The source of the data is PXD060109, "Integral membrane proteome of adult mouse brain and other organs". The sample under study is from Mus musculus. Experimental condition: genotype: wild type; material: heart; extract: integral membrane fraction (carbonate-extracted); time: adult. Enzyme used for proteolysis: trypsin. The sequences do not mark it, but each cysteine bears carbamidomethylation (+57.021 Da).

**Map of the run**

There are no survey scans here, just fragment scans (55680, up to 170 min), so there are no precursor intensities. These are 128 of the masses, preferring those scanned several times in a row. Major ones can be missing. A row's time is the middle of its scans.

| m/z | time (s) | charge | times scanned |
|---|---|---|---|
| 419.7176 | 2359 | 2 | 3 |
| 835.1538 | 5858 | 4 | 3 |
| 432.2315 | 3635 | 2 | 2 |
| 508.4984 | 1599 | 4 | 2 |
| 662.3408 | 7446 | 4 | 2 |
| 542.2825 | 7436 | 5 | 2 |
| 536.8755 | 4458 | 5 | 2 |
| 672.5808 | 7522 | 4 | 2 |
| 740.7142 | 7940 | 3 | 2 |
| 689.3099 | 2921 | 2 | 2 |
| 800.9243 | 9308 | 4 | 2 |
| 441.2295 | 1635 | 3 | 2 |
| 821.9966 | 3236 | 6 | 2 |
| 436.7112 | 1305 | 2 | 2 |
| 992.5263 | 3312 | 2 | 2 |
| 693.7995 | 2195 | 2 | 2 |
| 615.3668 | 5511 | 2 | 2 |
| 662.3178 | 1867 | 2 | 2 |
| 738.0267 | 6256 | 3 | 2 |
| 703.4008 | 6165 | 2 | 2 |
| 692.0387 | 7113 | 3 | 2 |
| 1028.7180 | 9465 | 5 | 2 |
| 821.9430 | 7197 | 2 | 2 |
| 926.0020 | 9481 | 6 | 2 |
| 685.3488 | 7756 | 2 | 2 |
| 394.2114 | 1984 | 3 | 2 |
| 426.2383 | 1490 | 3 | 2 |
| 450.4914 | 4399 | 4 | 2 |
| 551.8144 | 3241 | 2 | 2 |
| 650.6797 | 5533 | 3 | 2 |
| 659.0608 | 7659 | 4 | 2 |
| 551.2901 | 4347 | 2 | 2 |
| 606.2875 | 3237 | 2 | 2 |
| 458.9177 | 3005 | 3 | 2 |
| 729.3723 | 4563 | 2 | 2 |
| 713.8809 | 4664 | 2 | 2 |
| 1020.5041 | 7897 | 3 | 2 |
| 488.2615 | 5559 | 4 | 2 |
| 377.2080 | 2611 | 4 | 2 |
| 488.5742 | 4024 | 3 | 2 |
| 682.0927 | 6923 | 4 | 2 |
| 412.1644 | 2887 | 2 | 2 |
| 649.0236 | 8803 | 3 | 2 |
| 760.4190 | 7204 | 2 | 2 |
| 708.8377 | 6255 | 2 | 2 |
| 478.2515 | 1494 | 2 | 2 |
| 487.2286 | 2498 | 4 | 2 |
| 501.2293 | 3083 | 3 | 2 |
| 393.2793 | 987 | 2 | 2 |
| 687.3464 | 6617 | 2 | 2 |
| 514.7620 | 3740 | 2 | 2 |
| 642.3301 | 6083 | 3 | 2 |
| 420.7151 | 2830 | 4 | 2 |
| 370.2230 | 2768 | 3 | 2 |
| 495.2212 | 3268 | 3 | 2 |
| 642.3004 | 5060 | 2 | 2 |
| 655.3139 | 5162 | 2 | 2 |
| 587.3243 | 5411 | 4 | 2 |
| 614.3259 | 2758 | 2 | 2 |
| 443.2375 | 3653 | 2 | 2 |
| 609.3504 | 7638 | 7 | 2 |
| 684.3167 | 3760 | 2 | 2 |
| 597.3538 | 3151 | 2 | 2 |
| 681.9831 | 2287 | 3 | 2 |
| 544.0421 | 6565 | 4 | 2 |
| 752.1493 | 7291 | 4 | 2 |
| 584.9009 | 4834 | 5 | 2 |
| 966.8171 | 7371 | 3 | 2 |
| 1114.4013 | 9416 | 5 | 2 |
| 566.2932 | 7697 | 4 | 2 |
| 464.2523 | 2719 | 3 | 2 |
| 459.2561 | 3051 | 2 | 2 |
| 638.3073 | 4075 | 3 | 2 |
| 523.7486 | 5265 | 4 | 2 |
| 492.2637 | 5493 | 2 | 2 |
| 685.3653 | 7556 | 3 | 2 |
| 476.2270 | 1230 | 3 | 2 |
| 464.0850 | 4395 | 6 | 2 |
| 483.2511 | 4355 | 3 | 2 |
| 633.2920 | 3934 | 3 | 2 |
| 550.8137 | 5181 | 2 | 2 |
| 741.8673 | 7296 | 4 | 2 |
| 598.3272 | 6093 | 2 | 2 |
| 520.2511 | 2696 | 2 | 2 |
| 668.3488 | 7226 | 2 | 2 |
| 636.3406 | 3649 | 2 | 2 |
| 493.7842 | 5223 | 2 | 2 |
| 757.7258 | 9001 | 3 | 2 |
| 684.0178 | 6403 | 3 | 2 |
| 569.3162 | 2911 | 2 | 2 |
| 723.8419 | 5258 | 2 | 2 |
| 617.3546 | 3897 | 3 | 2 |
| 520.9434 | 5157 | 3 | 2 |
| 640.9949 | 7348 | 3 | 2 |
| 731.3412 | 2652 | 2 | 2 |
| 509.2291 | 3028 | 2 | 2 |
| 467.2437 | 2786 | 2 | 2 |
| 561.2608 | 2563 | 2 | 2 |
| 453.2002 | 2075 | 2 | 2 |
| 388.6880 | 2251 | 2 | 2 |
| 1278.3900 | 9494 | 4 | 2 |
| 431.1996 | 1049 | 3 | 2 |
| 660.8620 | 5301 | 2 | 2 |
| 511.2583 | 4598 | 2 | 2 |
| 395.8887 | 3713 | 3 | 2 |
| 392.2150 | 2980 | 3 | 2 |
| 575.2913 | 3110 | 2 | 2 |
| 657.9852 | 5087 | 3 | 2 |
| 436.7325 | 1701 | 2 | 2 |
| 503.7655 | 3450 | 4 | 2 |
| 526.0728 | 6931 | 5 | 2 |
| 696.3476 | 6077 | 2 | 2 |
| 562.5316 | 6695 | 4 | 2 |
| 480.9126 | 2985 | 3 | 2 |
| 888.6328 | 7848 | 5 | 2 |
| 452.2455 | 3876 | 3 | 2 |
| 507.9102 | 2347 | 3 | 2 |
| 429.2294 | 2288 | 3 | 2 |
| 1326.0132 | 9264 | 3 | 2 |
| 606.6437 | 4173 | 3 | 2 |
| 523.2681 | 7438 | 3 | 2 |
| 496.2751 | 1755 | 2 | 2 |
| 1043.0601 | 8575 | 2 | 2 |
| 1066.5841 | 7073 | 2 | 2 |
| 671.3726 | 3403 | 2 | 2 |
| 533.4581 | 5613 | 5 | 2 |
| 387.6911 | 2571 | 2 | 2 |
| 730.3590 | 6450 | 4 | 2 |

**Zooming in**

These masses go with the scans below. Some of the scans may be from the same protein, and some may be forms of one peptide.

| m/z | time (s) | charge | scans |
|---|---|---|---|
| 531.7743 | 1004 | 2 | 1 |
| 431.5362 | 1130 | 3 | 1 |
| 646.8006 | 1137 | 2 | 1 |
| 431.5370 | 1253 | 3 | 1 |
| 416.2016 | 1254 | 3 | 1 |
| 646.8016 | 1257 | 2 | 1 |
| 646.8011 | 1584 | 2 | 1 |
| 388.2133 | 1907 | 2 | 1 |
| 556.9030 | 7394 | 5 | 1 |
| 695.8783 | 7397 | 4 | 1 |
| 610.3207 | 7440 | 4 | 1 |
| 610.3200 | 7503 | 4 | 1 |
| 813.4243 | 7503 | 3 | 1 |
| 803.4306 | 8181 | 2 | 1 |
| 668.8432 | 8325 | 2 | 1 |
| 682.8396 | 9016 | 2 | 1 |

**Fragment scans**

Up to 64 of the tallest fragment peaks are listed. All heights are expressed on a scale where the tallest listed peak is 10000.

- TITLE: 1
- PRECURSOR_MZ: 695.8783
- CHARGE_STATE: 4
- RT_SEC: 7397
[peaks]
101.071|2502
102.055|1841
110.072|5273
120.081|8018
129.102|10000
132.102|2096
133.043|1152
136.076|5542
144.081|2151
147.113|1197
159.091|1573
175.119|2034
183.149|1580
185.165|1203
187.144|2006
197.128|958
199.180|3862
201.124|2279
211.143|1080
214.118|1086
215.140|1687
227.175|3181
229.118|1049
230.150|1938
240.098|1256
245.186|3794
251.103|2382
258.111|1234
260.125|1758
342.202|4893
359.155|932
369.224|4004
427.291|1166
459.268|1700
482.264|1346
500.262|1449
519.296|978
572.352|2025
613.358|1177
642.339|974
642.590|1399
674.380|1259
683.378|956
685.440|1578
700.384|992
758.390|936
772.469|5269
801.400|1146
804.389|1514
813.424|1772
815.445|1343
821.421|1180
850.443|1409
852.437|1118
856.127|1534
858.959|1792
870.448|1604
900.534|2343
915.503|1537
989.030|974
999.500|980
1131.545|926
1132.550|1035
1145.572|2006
Shortlist:
1. ITKFENAFLSHVIS[Formyl]QHQSLLGNIR - 55%
2. ITKFENAFLS[Formyl]HVISQHQSLLGNIR - 20%
The fragments leave the site open.
What each peak is for the leading candidate:
175.119: y1+
459.268: y4+
572.352: y5+
685.440: y6+
772.469: y7+
900.534: y8+
519.296: y9++
815.445: y14++
858.959: y15++
915.503: y16++
989.030: y17++
683.378: y18+++
813.424: y21+++
856.127: y22+++
215.140: b2+
850.443: y15-NH3++
197.128: b2-H2O+
187.144: a2+
101.071: imm. Q
102.055: imm. E
110.072: imm. H
120.081: imm. F

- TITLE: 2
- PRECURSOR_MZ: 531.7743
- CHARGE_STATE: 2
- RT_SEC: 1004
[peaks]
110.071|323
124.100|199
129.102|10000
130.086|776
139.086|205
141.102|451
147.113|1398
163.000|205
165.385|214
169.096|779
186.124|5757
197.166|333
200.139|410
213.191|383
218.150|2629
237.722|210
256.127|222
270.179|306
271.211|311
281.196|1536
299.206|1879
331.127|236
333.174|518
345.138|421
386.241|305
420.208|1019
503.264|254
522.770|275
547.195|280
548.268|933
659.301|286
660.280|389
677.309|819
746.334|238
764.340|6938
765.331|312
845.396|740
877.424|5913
Shortlist:
1. GKISEQSDAK - 99%
What each peak is:
147.113: y1+
218.150: y2+
333.174: y3+
420.208: y4+
548.268: y5+
677.309: y6+
764.340: y7+
877.424: y8+
503.264: y9++
186.124: b2+
299.206: b3+
386.241: b4+
845.396: b8+
129.102: y1-H2O+
130.086: y1-NH3+
200.139: y2-H2O+
659.301: y6-H2O+
660.280: y6-NH3+
746.334: y7-H2O+
169.096: b2-NH3+
281.196: b3-H2O+
271.211: a3+
522.770: precursor-H2O++
331.127: QSD internal
345.138: SEQ internal

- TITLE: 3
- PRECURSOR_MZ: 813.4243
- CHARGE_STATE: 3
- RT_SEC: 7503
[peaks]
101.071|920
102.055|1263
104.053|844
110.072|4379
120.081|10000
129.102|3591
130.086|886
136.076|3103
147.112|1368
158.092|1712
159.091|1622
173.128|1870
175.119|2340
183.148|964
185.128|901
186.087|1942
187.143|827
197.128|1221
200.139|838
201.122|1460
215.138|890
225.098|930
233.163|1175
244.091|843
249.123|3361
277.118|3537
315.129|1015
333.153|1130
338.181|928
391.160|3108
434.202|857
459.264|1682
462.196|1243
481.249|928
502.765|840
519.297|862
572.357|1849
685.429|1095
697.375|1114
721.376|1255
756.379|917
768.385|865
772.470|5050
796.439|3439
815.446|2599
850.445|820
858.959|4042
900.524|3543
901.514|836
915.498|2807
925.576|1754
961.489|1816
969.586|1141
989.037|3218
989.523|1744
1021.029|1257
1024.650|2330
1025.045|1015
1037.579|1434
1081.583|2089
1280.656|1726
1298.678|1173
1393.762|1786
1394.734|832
Shortlist:
1. FENAFLSHVIS[Formyl]QHQSLLGNIR - 90%
What each peak is:
175.119: y1+
459.264: y4+
572.357: y5+
685.429: y6+
772.470: y7+
900.524: y8+
1037.579: y9+
519.297: y9++
1280.656: y11+
1393.762: y12+
697.375: y12++
815.446: y14++
858.959: y15++
915.498: y16++
989.037: y17++
1081.583: y19++
277.118: b2+
391.160: b3+
462.196: b4+
158.092: y1-NH3+
850.445: y15-NH3++
249.123: a2+
434.202: a4+
173.128: LS-CO internal
186.087: NA internal
201.122: LS internal
225.098: SH internal
244.091: EN internal
315.129: ENA internal
333.153: NAF internal
338.181: LSH internal
101.071: imm. Q
102.055: imm. E
110.072: imm. H
120.081: imm. F

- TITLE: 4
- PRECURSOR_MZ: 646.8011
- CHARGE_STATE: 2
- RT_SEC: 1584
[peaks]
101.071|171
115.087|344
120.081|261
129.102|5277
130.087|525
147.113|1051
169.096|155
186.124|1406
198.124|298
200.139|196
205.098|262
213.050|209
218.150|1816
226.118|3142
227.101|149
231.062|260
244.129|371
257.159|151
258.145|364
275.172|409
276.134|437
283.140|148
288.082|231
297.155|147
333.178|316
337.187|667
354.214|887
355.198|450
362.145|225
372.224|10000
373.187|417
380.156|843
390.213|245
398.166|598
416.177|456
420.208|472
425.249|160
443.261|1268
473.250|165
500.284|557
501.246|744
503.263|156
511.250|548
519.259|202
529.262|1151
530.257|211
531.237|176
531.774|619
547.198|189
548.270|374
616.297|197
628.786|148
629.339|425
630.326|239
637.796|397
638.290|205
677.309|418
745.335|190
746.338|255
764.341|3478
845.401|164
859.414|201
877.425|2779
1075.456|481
Relative to scan 2, the neutral mass is about 230.05 Da heavier. The peaks in common include that scan's y2+, y3+, y4+, y5+, y6+, y7+, y8+ and y9++. Shifted by that mass: that scan's b2+ to 416.177 (b4+ here), b3+ to 529.262 (b5+ here), b4+ to 616.297 (b6+ here), b8+ to 1075.456 (b10+ here).
Shortlist:
1. [Formyl]-SDGKISEQSDAK - 75%
2. S[Formyl]DGKISEQSDAK - 15%
The fragments leave the site open.
What each peak is for the leading candidate:
147.113: y1+
218.150: y2+
333.178: y3+
420.208: y4+
548.270: y5+
677.309: y6+
764.341: y7+
877.425: y8+
503.263: y9++
531.774: y10++
231.062: b2+
288.082: b3+
416.177: b4+
529.262: b5+
616.297: b6+
745.335: b7+
1075.456: b10+
129.102: y1-H2O+
130.087: y1-NH3+
200.139: y2-H2O+
530.257: y5-H2O+
531.237: y5-NH3+
746.338: y7-H2O+
859.414: y8-H2O+
213.050: b2-H2O+
398.166: b4-H2O+
511.250: b5-H2O+
637.796: precursor-H2O++
638.290: precursor-NH3++
101.071: imm. Q

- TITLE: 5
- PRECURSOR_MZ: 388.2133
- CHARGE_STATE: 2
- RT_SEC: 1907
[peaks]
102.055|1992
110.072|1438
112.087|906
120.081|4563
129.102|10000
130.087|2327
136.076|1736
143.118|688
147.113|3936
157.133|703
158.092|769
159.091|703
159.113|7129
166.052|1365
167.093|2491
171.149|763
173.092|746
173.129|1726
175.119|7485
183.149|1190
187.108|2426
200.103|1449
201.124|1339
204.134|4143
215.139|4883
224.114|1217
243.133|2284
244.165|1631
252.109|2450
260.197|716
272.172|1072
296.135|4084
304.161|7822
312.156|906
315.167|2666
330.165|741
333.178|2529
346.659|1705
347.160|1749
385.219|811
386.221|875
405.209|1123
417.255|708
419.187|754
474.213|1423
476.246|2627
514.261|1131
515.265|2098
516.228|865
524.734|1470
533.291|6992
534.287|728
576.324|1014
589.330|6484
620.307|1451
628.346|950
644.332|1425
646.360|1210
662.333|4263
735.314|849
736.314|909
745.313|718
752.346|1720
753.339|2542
Shortlist:
1. LESAVEK - 50%
What each peak is:
147.113: y1+
533.291: y5+
662.333: y6+
243.133: b2+
330.165: b3+
129.102: y1-H2O+
130.087: y1-NH3+
312.156: b3-H2O+
215.139: a2+
102.055: imm. E

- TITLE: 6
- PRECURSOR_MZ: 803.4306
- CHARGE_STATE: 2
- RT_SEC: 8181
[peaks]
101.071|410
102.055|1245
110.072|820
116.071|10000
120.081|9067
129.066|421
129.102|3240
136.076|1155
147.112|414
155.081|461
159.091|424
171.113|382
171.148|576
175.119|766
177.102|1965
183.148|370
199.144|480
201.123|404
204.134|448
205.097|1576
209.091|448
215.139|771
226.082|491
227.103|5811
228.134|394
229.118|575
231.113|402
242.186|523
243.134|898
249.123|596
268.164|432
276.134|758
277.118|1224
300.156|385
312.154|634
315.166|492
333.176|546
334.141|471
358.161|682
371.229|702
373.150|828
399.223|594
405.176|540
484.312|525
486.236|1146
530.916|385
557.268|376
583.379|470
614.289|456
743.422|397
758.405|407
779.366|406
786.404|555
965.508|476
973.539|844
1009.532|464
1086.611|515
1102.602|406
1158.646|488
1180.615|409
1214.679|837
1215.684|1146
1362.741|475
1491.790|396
Shortlist:
1. LKEIVT[Formyl]NFLAGFEP - 85%
What each peak is:
116.071: y1+
242.186: b2+
371.229: b3+
484.312: b4+
583.379: b5+
973.539: b8+
1086.611: b9+
1214.679: b11+
227.103: y2-H2O+
101.071: AG-CO internal
129.066: AG internal
177.102: GF-CO internal
201.123: VT[Formyl]-CO internal
205.097: GF internal
215.139: EI-CO internal
229.118: VT[Formyl] internal
243.134: EI internal
249.123: FE-CO internal
276.134: AGF internal
277.118: FE internal
334.141: GFE internal
405.176: AGFE internal
102.055: imm. E
120.081: imm. F
1215.684: b11+ isotope

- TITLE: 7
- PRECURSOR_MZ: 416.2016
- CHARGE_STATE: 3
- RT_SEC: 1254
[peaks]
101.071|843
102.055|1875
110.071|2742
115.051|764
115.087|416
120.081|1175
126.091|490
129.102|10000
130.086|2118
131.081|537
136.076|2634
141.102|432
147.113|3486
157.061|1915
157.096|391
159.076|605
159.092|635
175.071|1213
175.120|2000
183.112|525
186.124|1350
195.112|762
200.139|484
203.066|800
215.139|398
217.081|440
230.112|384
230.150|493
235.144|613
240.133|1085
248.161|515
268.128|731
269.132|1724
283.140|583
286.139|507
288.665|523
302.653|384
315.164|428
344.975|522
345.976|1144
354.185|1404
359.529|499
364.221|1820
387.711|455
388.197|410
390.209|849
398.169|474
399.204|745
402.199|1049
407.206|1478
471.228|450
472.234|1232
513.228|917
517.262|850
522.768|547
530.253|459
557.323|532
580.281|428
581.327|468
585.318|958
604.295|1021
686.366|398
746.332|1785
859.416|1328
Shortlist:
1. SDGKISEQSD[Dehydrated]AK - 65%
What each peak is:
147.113: y1+
315.164: y3+
402.199: y4+
530.253: y5+
746.332: y7+
859.416: y8+
522.768: y10++
580.281: y11++
203.066: b2+
129.102: y1-H2O+
130.086: y1-NH3+
200.139: y2-H2O+
513.228: y5-NH3+
286.139: b6-NH3++
175.071: a2+
101.071: imm. Q
102.055: imm. E

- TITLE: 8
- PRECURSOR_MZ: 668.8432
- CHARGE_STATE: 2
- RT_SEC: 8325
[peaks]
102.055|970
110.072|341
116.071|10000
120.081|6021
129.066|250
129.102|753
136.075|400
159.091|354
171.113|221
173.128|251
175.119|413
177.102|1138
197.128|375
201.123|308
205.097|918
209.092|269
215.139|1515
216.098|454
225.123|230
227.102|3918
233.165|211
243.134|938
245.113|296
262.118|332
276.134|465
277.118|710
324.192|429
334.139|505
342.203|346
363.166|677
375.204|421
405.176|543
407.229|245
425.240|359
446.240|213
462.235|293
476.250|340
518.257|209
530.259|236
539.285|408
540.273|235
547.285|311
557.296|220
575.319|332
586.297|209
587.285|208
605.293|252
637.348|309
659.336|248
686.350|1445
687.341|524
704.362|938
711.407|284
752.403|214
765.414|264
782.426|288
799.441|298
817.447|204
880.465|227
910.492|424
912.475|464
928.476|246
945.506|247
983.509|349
Relative to scan 6, the neutral mass is about 269.17 Da lighter. Shared peaks include that scan's y1+. Moved by the same mass: scan 6's b8+ to 704.362 (b6+ here), b9+ to 817.447 (b7+ here), b11+ to 945.506 (b9+ here).
Shortlist:
1. EIVTNFLAGFEP - 99%
What each peak is:
116.071: y1+
245.113: y2+
243.134: b2+
342.203: b3+
557.296: b5+
704.362: b6+
817.447: b7+
945.506: b9+
227.102: y2-H2O+
225.123: b2-H2O+
324.192: b3-H2O+
425.240: b4-H2O+
539.285: b5-H2O+
686.350: b6-H2O+
687.341: b6-NH3+
799.441: b7-H2O+
928.476: b9-NH3+
102.055: a1+
215.139: a2+
129.066: AG internal
173.128: VT-CO internal
177.102: GF-CO internal
201.123: VT internal
205.097: GF internal
216.098: TN internal
262.118: NF internal
276.134: AGF internal
277.118: FE internal
334.139: GFE internal
363.166: TNF internal
375.204: NFL internal
405.176: AGFE internal
446.240: NFLA internal
462.235: VTNF internal
476.250: TNFL internal
120.081: imm. F
Probably mixed in: KLSPDAVAQLAFQMAFLR, charge 3, m/z 669.37; its peaks: y1+ 175.119, y5+ 637.348, b7+ 711.407, y6+ 765.414, y7+ 912.475, y8+ 983.509

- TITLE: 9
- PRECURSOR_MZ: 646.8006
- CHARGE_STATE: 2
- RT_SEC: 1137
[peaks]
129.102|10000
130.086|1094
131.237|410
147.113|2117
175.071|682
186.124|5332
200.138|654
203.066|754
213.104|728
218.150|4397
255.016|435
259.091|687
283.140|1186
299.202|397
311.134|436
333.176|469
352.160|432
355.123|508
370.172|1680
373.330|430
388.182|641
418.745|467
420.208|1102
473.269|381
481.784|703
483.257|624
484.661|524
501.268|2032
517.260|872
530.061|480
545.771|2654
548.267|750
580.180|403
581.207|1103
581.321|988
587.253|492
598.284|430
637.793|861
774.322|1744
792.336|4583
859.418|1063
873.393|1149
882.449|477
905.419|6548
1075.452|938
Relative to scan 2, this peptide measures about 230.05 Da heavier. Recurring here: scan 2's y1+, y2+, y3+, y4+ and y5+. Moved by the same mass: scan 2's b8+ to 1075.452 (b10+ here).
Shortlist:
1. SDGKIS[Formyl]EQSDAK - 90%
What each peak is:
147.113: y1+
218.150: y2+
333.176: y3+
420.208: y4+
548.267: y5+
792.336: y7+
905.419: y8+
517.260: y9++
545.771: y10++
203.066: b2+
388.182: b4+
501.268: b5+
873.393: b8+
1075.452: b10+
129.102: y1-H2O+
130.086: y1-NH3+
200.138: y2-H2O+
774.322: y7-H2O+
370.172: b4-H2O+
483.257: b5-H2O+
598.284: b6-H2O+
175.071: a2+
473.269: a5+
637.793: precursor-H2O++
186.124: GK internal

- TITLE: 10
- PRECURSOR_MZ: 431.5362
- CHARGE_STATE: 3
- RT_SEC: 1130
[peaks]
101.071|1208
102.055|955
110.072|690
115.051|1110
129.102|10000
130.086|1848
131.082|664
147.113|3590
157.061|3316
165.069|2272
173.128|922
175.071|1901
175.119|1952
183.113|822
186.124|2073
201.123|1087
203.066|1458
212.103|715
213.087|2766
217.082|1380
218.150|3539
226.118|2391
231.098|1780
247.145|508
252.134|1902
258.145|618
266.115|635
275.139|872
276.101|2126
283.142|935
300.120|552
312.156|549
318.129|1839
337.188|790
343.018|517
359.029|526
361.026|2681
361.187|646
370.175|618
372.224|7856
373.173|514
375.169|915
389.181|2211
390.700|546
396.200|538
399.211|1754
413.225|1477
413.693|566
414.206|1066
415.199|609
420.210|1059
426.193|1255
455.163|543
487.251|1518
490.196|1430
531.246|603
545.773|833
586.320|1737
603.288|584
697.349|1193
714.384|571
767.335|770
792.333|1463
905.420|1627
Same neutral mass as scan 9, at another charge and at about the same time. The peaks in common include scan 9's b2+, y1+, y2+, y4+, y7+, y8+ and y10++.
Shortlist:
1. SDGKIS[Formyl]EQSDAK - 85%
What each peak is:
147.113: y1+
218.150: y2+
420.210: y4+
792.333: y7+
905.420: y8+
545.773: y10++
603.288: y11++
203.066: b2+
373.173: b7++
129.102: y1-H2O+
130.086: y1-NH3+
201.123: y2-NH3+
531.246: y5-NH3+
370.175: b4-H2O+
175.071: a2+
101.071: imm. Q
102.055: imm. E

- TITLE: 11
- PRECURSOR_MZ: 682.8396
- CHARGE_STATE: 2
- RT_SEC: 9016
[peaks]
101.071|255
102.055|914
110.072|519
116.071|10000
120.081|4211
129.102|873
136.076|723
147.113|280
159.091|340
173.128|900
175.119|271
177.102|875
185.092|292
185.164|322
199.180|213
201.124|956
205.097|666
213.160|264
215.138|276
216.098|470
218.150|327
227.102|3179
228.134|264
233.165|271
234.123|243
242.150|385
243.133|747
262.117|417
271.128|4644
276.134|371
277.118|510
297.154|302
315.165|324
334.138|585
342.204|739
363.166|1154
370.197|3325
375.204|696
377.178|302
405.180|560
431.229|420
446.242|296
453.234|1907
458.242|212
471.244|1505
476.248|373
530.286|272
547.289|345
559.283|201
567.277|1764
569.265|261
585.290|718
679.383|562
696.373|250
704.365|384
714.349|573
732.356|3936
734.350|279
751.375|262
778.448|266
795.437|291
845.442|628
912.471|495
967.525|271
Against scan 8, the neutral mass is about 27.99 Da heavier. Recurring here: scan 8's y1+. Moved by the same mass: that scan's b2+ to 271.128, b3+ to 370.197, b5+ to 585.290, b6+ to 732.356, b7+ to 845.442.
Shortlist:
1. [Formyl]-EIVTNFLAGFEP - 90%
What each peak is:
116.071: y1+
271.128: b2+
370.197: b3+
471.244: b4+
585.290: b5+
732.356: b6+
845.442: b7+
227.102: y2-H2O+
453.234: b4-H2O+
567.277: b5-H2O+
714.349: b6-H2O+
243.133: a2+
342.204: a3+
704.365: a6+
173.128: VT-CO internal
177.102: GF-CO internal
185.164: IV-CO internal
201.124: VT internal
205.097: GF internal
213.160: IV internal
216.098: TN internal
234.123: NF-CO internal
242.150: LAG internal
262.117: NF internal
276.134: AGF internal
277.118: FE internal
297.154: VTN-H2O internal
315.165: VTN internal
334.138: GFE internal
363.166: TNF internal
375.204: NFL internal
405.180: AGFE internal
446.242: NFLA internal
476.248: TNFL internal
102.055: imm. E
120.081: imm. F

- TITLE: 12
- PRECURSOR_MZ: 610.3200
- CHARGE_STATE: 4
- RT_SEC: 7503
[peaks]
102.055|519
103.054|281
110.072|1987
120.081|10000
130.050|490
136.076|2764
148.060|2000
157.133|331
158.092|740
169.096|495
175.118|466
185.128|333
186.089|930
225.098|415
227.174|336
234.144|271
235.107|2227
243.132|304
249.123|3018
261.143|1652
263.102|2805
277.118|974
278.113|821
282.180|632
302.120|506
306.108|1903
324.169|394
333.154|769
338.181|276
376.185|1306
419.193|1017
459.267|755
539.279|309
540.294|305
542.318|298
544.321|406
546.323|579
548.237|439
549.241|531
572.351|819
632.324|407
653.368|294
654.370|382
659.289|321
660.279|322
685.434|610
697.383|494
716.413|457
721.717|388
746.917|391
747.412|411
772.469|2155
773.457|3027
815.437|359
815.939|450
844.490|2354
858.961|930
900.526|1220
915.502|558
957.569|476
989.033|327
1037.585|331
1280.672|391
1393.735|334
Same neutral mass as scan 3, at another charge and at about the same time. The peaks in common include scan 3's y8+, y9+, y11+, y12++, y14++, y15++, y16++ and y17++.
Shortlist:
1. FENAFLSHVIS[Formyl]QHQSLLGNIR - 85%
What each peak is:
175.118: y1+
459.267: y4+
572.351: y5+
685.434: y6+
772.469: y7+
900.526: y8+
1037.585: y9+
1280.672: y11+
697.383: y12++
746.917: y13++
815.437: y14++
858.961: y15++
915.502: y16++
989.033: y17++
277.118: b2+
158.092: y1-NH3+
632.324: y11-NH3++
249.123: a2+
186.089: NA internal
225.098: SH internal
227.174: LL internal
324.169: SHV internal
333.154: NAF internal
338.181: LSH internal
102.055: imm. E
110.072: imm. H
120.081: imm. F
747.412: y13++ isotope
815.939: y14++ isotope

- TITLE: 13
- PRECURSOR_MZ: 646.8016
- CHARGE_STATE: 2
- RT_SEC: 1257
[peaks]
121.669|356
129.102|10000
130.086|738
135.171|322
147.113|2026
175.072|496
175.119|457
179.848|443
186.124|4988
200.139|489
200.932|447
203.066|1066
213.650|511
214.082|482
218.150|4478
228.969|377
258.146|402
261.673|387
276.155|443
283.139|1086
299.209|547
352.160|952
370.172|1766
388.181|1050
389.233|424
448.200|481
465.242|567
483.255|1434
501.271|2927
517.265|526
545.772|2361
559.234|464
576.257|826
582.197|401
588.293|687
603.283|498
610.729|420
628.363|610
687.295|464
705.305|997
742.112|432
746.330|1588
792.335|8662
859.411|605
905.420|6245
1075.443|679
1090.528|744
The same neutral mass as scan 10, in a different charge state, but 2 min later. A modification may sit on another residue here, which would move the fragments between the two sites. The peaks in common include that scan's b2+, y1+, y2+, y7+, y8+, y10++ and y11++.
Shortlist:
1. SDGKISEQS[Formyl]DAK - 85%
What each peak is:
147.113: y1+
218.150: y2+
448.200: y4+
576.257: y5+
705.305: y6+
792.335: y7+
905.420: y8+
517.265: y9++
1090.528: y10+
545.772: y10++
603.283: y11++
203.066: b2+
388.181: b4+
501.271: b5+
588.293: b6+
1075.443: b10+
129.102: y1-H2O+
130.086: y1-NH3+
200.139: y2-H2O+
559.234: y5-NH3+
687.295: y6-H2O+
370.172: b4-H2O+
483.255: b5-H2O+
175.072: a2+
186.124: GK internal
299.209: GKI internal

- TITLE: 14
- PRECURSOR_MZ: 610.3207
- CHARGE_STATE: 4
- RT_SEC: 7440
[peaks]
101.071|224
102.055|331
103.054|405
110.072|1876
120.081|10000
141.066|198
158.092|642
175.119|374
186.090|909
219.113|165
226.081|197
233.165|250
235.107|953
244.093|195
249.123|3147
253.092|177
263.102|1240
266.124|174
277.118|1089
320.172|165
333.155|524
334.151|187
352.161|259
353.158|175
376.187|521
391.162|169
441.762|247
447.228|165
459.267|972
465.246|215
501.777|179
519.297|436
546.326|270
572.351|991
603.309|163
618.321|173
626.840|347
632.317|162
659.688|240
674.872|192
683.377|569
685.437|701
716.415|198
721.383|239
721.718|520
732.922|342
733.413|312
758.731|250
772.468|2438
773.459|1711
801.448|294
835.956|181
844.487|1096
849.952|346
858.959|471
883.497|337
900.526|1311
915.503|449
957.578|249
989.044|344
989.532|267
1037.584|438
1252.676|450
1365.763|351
Same neutral mass as scan 3, in a different charge state. A modification may sit on another residue here, which would move the fragments between the two sites. Shared peaks include that scan's y6+, y7+, y8+, y9+, y9++, y15++, y16++ and y17++.
Shortlist:
1. FENAFLS[Formyl]HVISQHQSLLGNIR - 90%
What each peak is:
175.119: y1+
459.267: y4+
572.351: y5+
685.437: y6+
772.468: y7+
900.526: y8+
1037.584: y9+
519.297: y9++
1252.676: y11+
626.840: y11++
1365.763: y12+
683.377: y12++
732.922: y13++
801.448: y14++
858.959: y15++
915.503: y16++
989.044: y17++
659.688: y17+++
721.383: y19+++
277.118: b2+
391.162: b3+
158.092: y1-NH3+
883.497: y8-NH3+
441.762: y8-H2O++
618.321: y11-NH3++
674.872: y12-NH3++
849.952: y15-H2O++
249.123: a2+
219.113: AF internal
226.081: EN-H2O internal
244.093: EN internal
253.092: S[Formyl]H internal
266.124: QH internal
333.155: NAF internal
334.151: S[Formyl]HV-H2O internal
352.161: S[Formyl]HV internal
353.158: SQH internal
376.187: FLS[Formyl] internal
465.246: LS[Formyl]HV internal
101.071: imm. Q
102.055: imm. E
110.072: imm. H
120.081: imm. F
721.718: y19+++ isotope

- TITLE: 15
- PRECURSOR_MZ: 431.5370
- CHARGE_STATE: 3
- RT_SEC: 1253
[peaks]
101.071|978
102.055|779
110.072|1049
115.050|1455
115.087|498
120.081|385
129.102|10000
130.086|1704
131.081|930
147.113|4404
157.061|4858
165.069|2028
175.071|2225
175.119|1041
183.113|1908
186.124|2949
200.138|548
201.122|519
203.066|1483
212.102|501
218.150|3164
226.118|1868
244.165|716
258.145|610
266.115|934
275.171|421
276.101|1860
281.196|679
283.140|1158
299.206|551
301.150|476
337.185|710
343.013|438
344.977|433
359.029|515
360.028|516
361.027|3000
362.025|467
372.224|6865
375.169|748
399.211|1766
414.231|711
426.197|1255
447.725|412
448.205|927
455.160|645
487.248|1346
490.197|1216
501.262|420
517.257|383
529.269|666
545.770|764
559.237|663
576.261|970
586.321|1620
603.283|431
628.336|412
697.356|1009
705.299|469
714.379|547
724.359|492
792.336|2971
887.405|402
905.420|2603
The same neutral mass as scan 13, in a different charge state and at about the same time. The peaks in common include that scan's y4+, y5+, y6+, y7+, y8+, y9++, y10++ and y11++.
Shortlist:
1. SDGKISEQS[Formyl]DAK - 90%
What each peak is:
147.113: y1+
218.150: y2+
448.205: y4+
576.261: y5+
705.299: y6+
792.336: y7+
905.420: y8+
517.257: y9++
545.770: y10++
603.283: y11++
203.066: b2+
501.262: b5+
129.102: y1-H2O+
130.086: y1-NH3+
200.138: y2-H2O+
201.122: y2-NH3+
559.237: y5-NH3+
887.405: y8-H2O+
175.071: a2+
299.206: GKI internal
301.150: DGK internal
414.231: DGKI internal
101.071: imm. Q
102.055: imm. E

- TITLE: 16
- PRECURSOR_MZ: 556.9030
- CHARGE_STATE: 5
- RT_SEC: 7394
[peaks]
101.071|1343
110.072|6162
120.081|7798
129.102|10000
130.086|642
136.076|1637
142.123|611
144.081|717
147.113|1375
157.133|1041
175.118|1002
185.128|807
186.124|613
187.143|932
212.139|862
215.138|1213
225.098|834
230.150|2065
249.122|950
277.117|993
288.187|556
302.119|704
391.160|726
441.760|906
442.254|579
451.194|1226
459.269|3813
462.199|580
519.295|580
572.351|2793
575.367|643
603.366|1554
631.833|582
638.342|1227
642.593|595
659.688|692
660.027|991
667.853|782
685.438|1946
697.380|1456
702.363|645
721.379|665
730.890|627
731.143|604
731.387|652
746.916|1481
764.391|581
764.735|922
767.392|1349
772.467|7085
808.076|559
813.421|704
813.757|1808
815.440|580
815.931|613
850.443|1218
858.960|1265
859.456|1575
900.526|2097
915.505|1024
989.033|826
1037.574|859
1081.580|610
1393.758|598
Relative to scan 14, the neutral mass is about 342.22 Da heavier. Recurring here: scan 14's y8+, y9+, y9++, y15++, y16++, y17++, y17+++ and y19+++.
Shortlist:
1. ITKFENAFLSHVIS[Formyl]QHQSLLGNIR - 85%
What each peak is:
175.118: y1+
459.269: y4+
572.351: y5+
685.438: y6+
772.467: y7+
900.526: y8+
1037.574: y9+
519.295: y9++
1393.758: y12+
697.380: y12++
746.916: y13++
815.440: y14++
858.960: y15++
915.505: y16++
989.033: y17++
659.688: y17+++
1081.580: y19++
721.379: y19+++
764.391: y20+++
813.421: y21+++
215.138: b2+
441.760: y8-H2O++
442.254: y8-NH3++
631.833: y11-H2O++
850.443: y15-NH3++
187.143: a2+
212.139: TK-H2O internal
225.098: SH internal
230.150: TK internal
249.122: FE-CO internal
277.117: FE internal
391.160: FEN internal
462.199: FENA internal
101.071: imm. Q
110.072: imm. H
120.081: imm. F
660.027: y17+++ isotope
813.757: y21+++ isotope
859.456: y15++ isotope

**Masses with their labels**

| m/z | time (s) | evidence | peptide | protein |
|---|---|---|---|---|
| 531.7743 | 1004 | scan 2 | GKISEQSDAK | Atp5f1a |
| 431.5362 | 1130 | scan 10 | SDGKIS[Formyl]EQSDAK | Atp5f1a |
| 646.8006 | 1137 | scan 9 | SDGKIS[Formyl]EQSDAK | Atp5f1a |
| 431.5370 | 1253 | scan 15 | SDGKISEQS[Formyl]DAK | Atp5f1a |
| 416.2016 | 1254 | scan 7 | SDGKISEQSD[Dehydrated]AK (uncertain) | Atp5f1a, if the peptide is right |
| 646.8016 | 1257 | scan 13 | SDGKISEQS[Formyl]DAK | Atp5f1a |
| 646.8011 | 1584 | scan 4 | [Formyl]-SDGKISEQSDAK (site uncertain) | Atp5f1a |
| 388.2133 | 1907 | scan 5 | LESAVEK (uncertain) | - |
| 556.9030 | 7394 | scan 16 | ITKFENAFLSHVIS[Formyl]QHQSLLGNIR | Atp5f1a |
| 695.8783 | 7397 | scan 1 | ITKFENAFLSHVIS[Formyl]QHQSLLGNIR (uncertain) | Atp5f1a, if the peptide is right |
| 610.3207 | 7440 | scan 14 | FENAFLS[Formyl]HVISQHQSLLGNIR | Atp5f1a |
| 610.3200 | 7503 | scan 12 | FENAFLSHVIS[Formyl]QHQSLLGNIR | Atp5f1a |
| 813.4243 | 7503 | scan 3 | FENAFLSHVIS[Formyl]QHQSLLGNIR | Atp5f1a |
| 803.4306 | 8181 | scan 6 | LKEIVT[Formyl]NFLAGFEP | Atp5f1a |
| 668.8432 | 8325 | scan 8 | EIVTNFLAGFEP | Atp5f1a |
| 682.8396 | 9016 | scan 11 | [Formyl]-EIVTNFLAGFEP | Atp5f1a |

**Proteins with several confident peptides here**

- Scans 2, 3, 4, 6, 8, 9, 10, 11, 12, 13, 14, 15 and 16: 6 peptides of ATP synthase F(1) complex subunit alpha, mitochondrial (Atp5f1a, Q03265). These scans cover residues 504-553 of its 553 residues. Scans 1 and 7 may belong here too.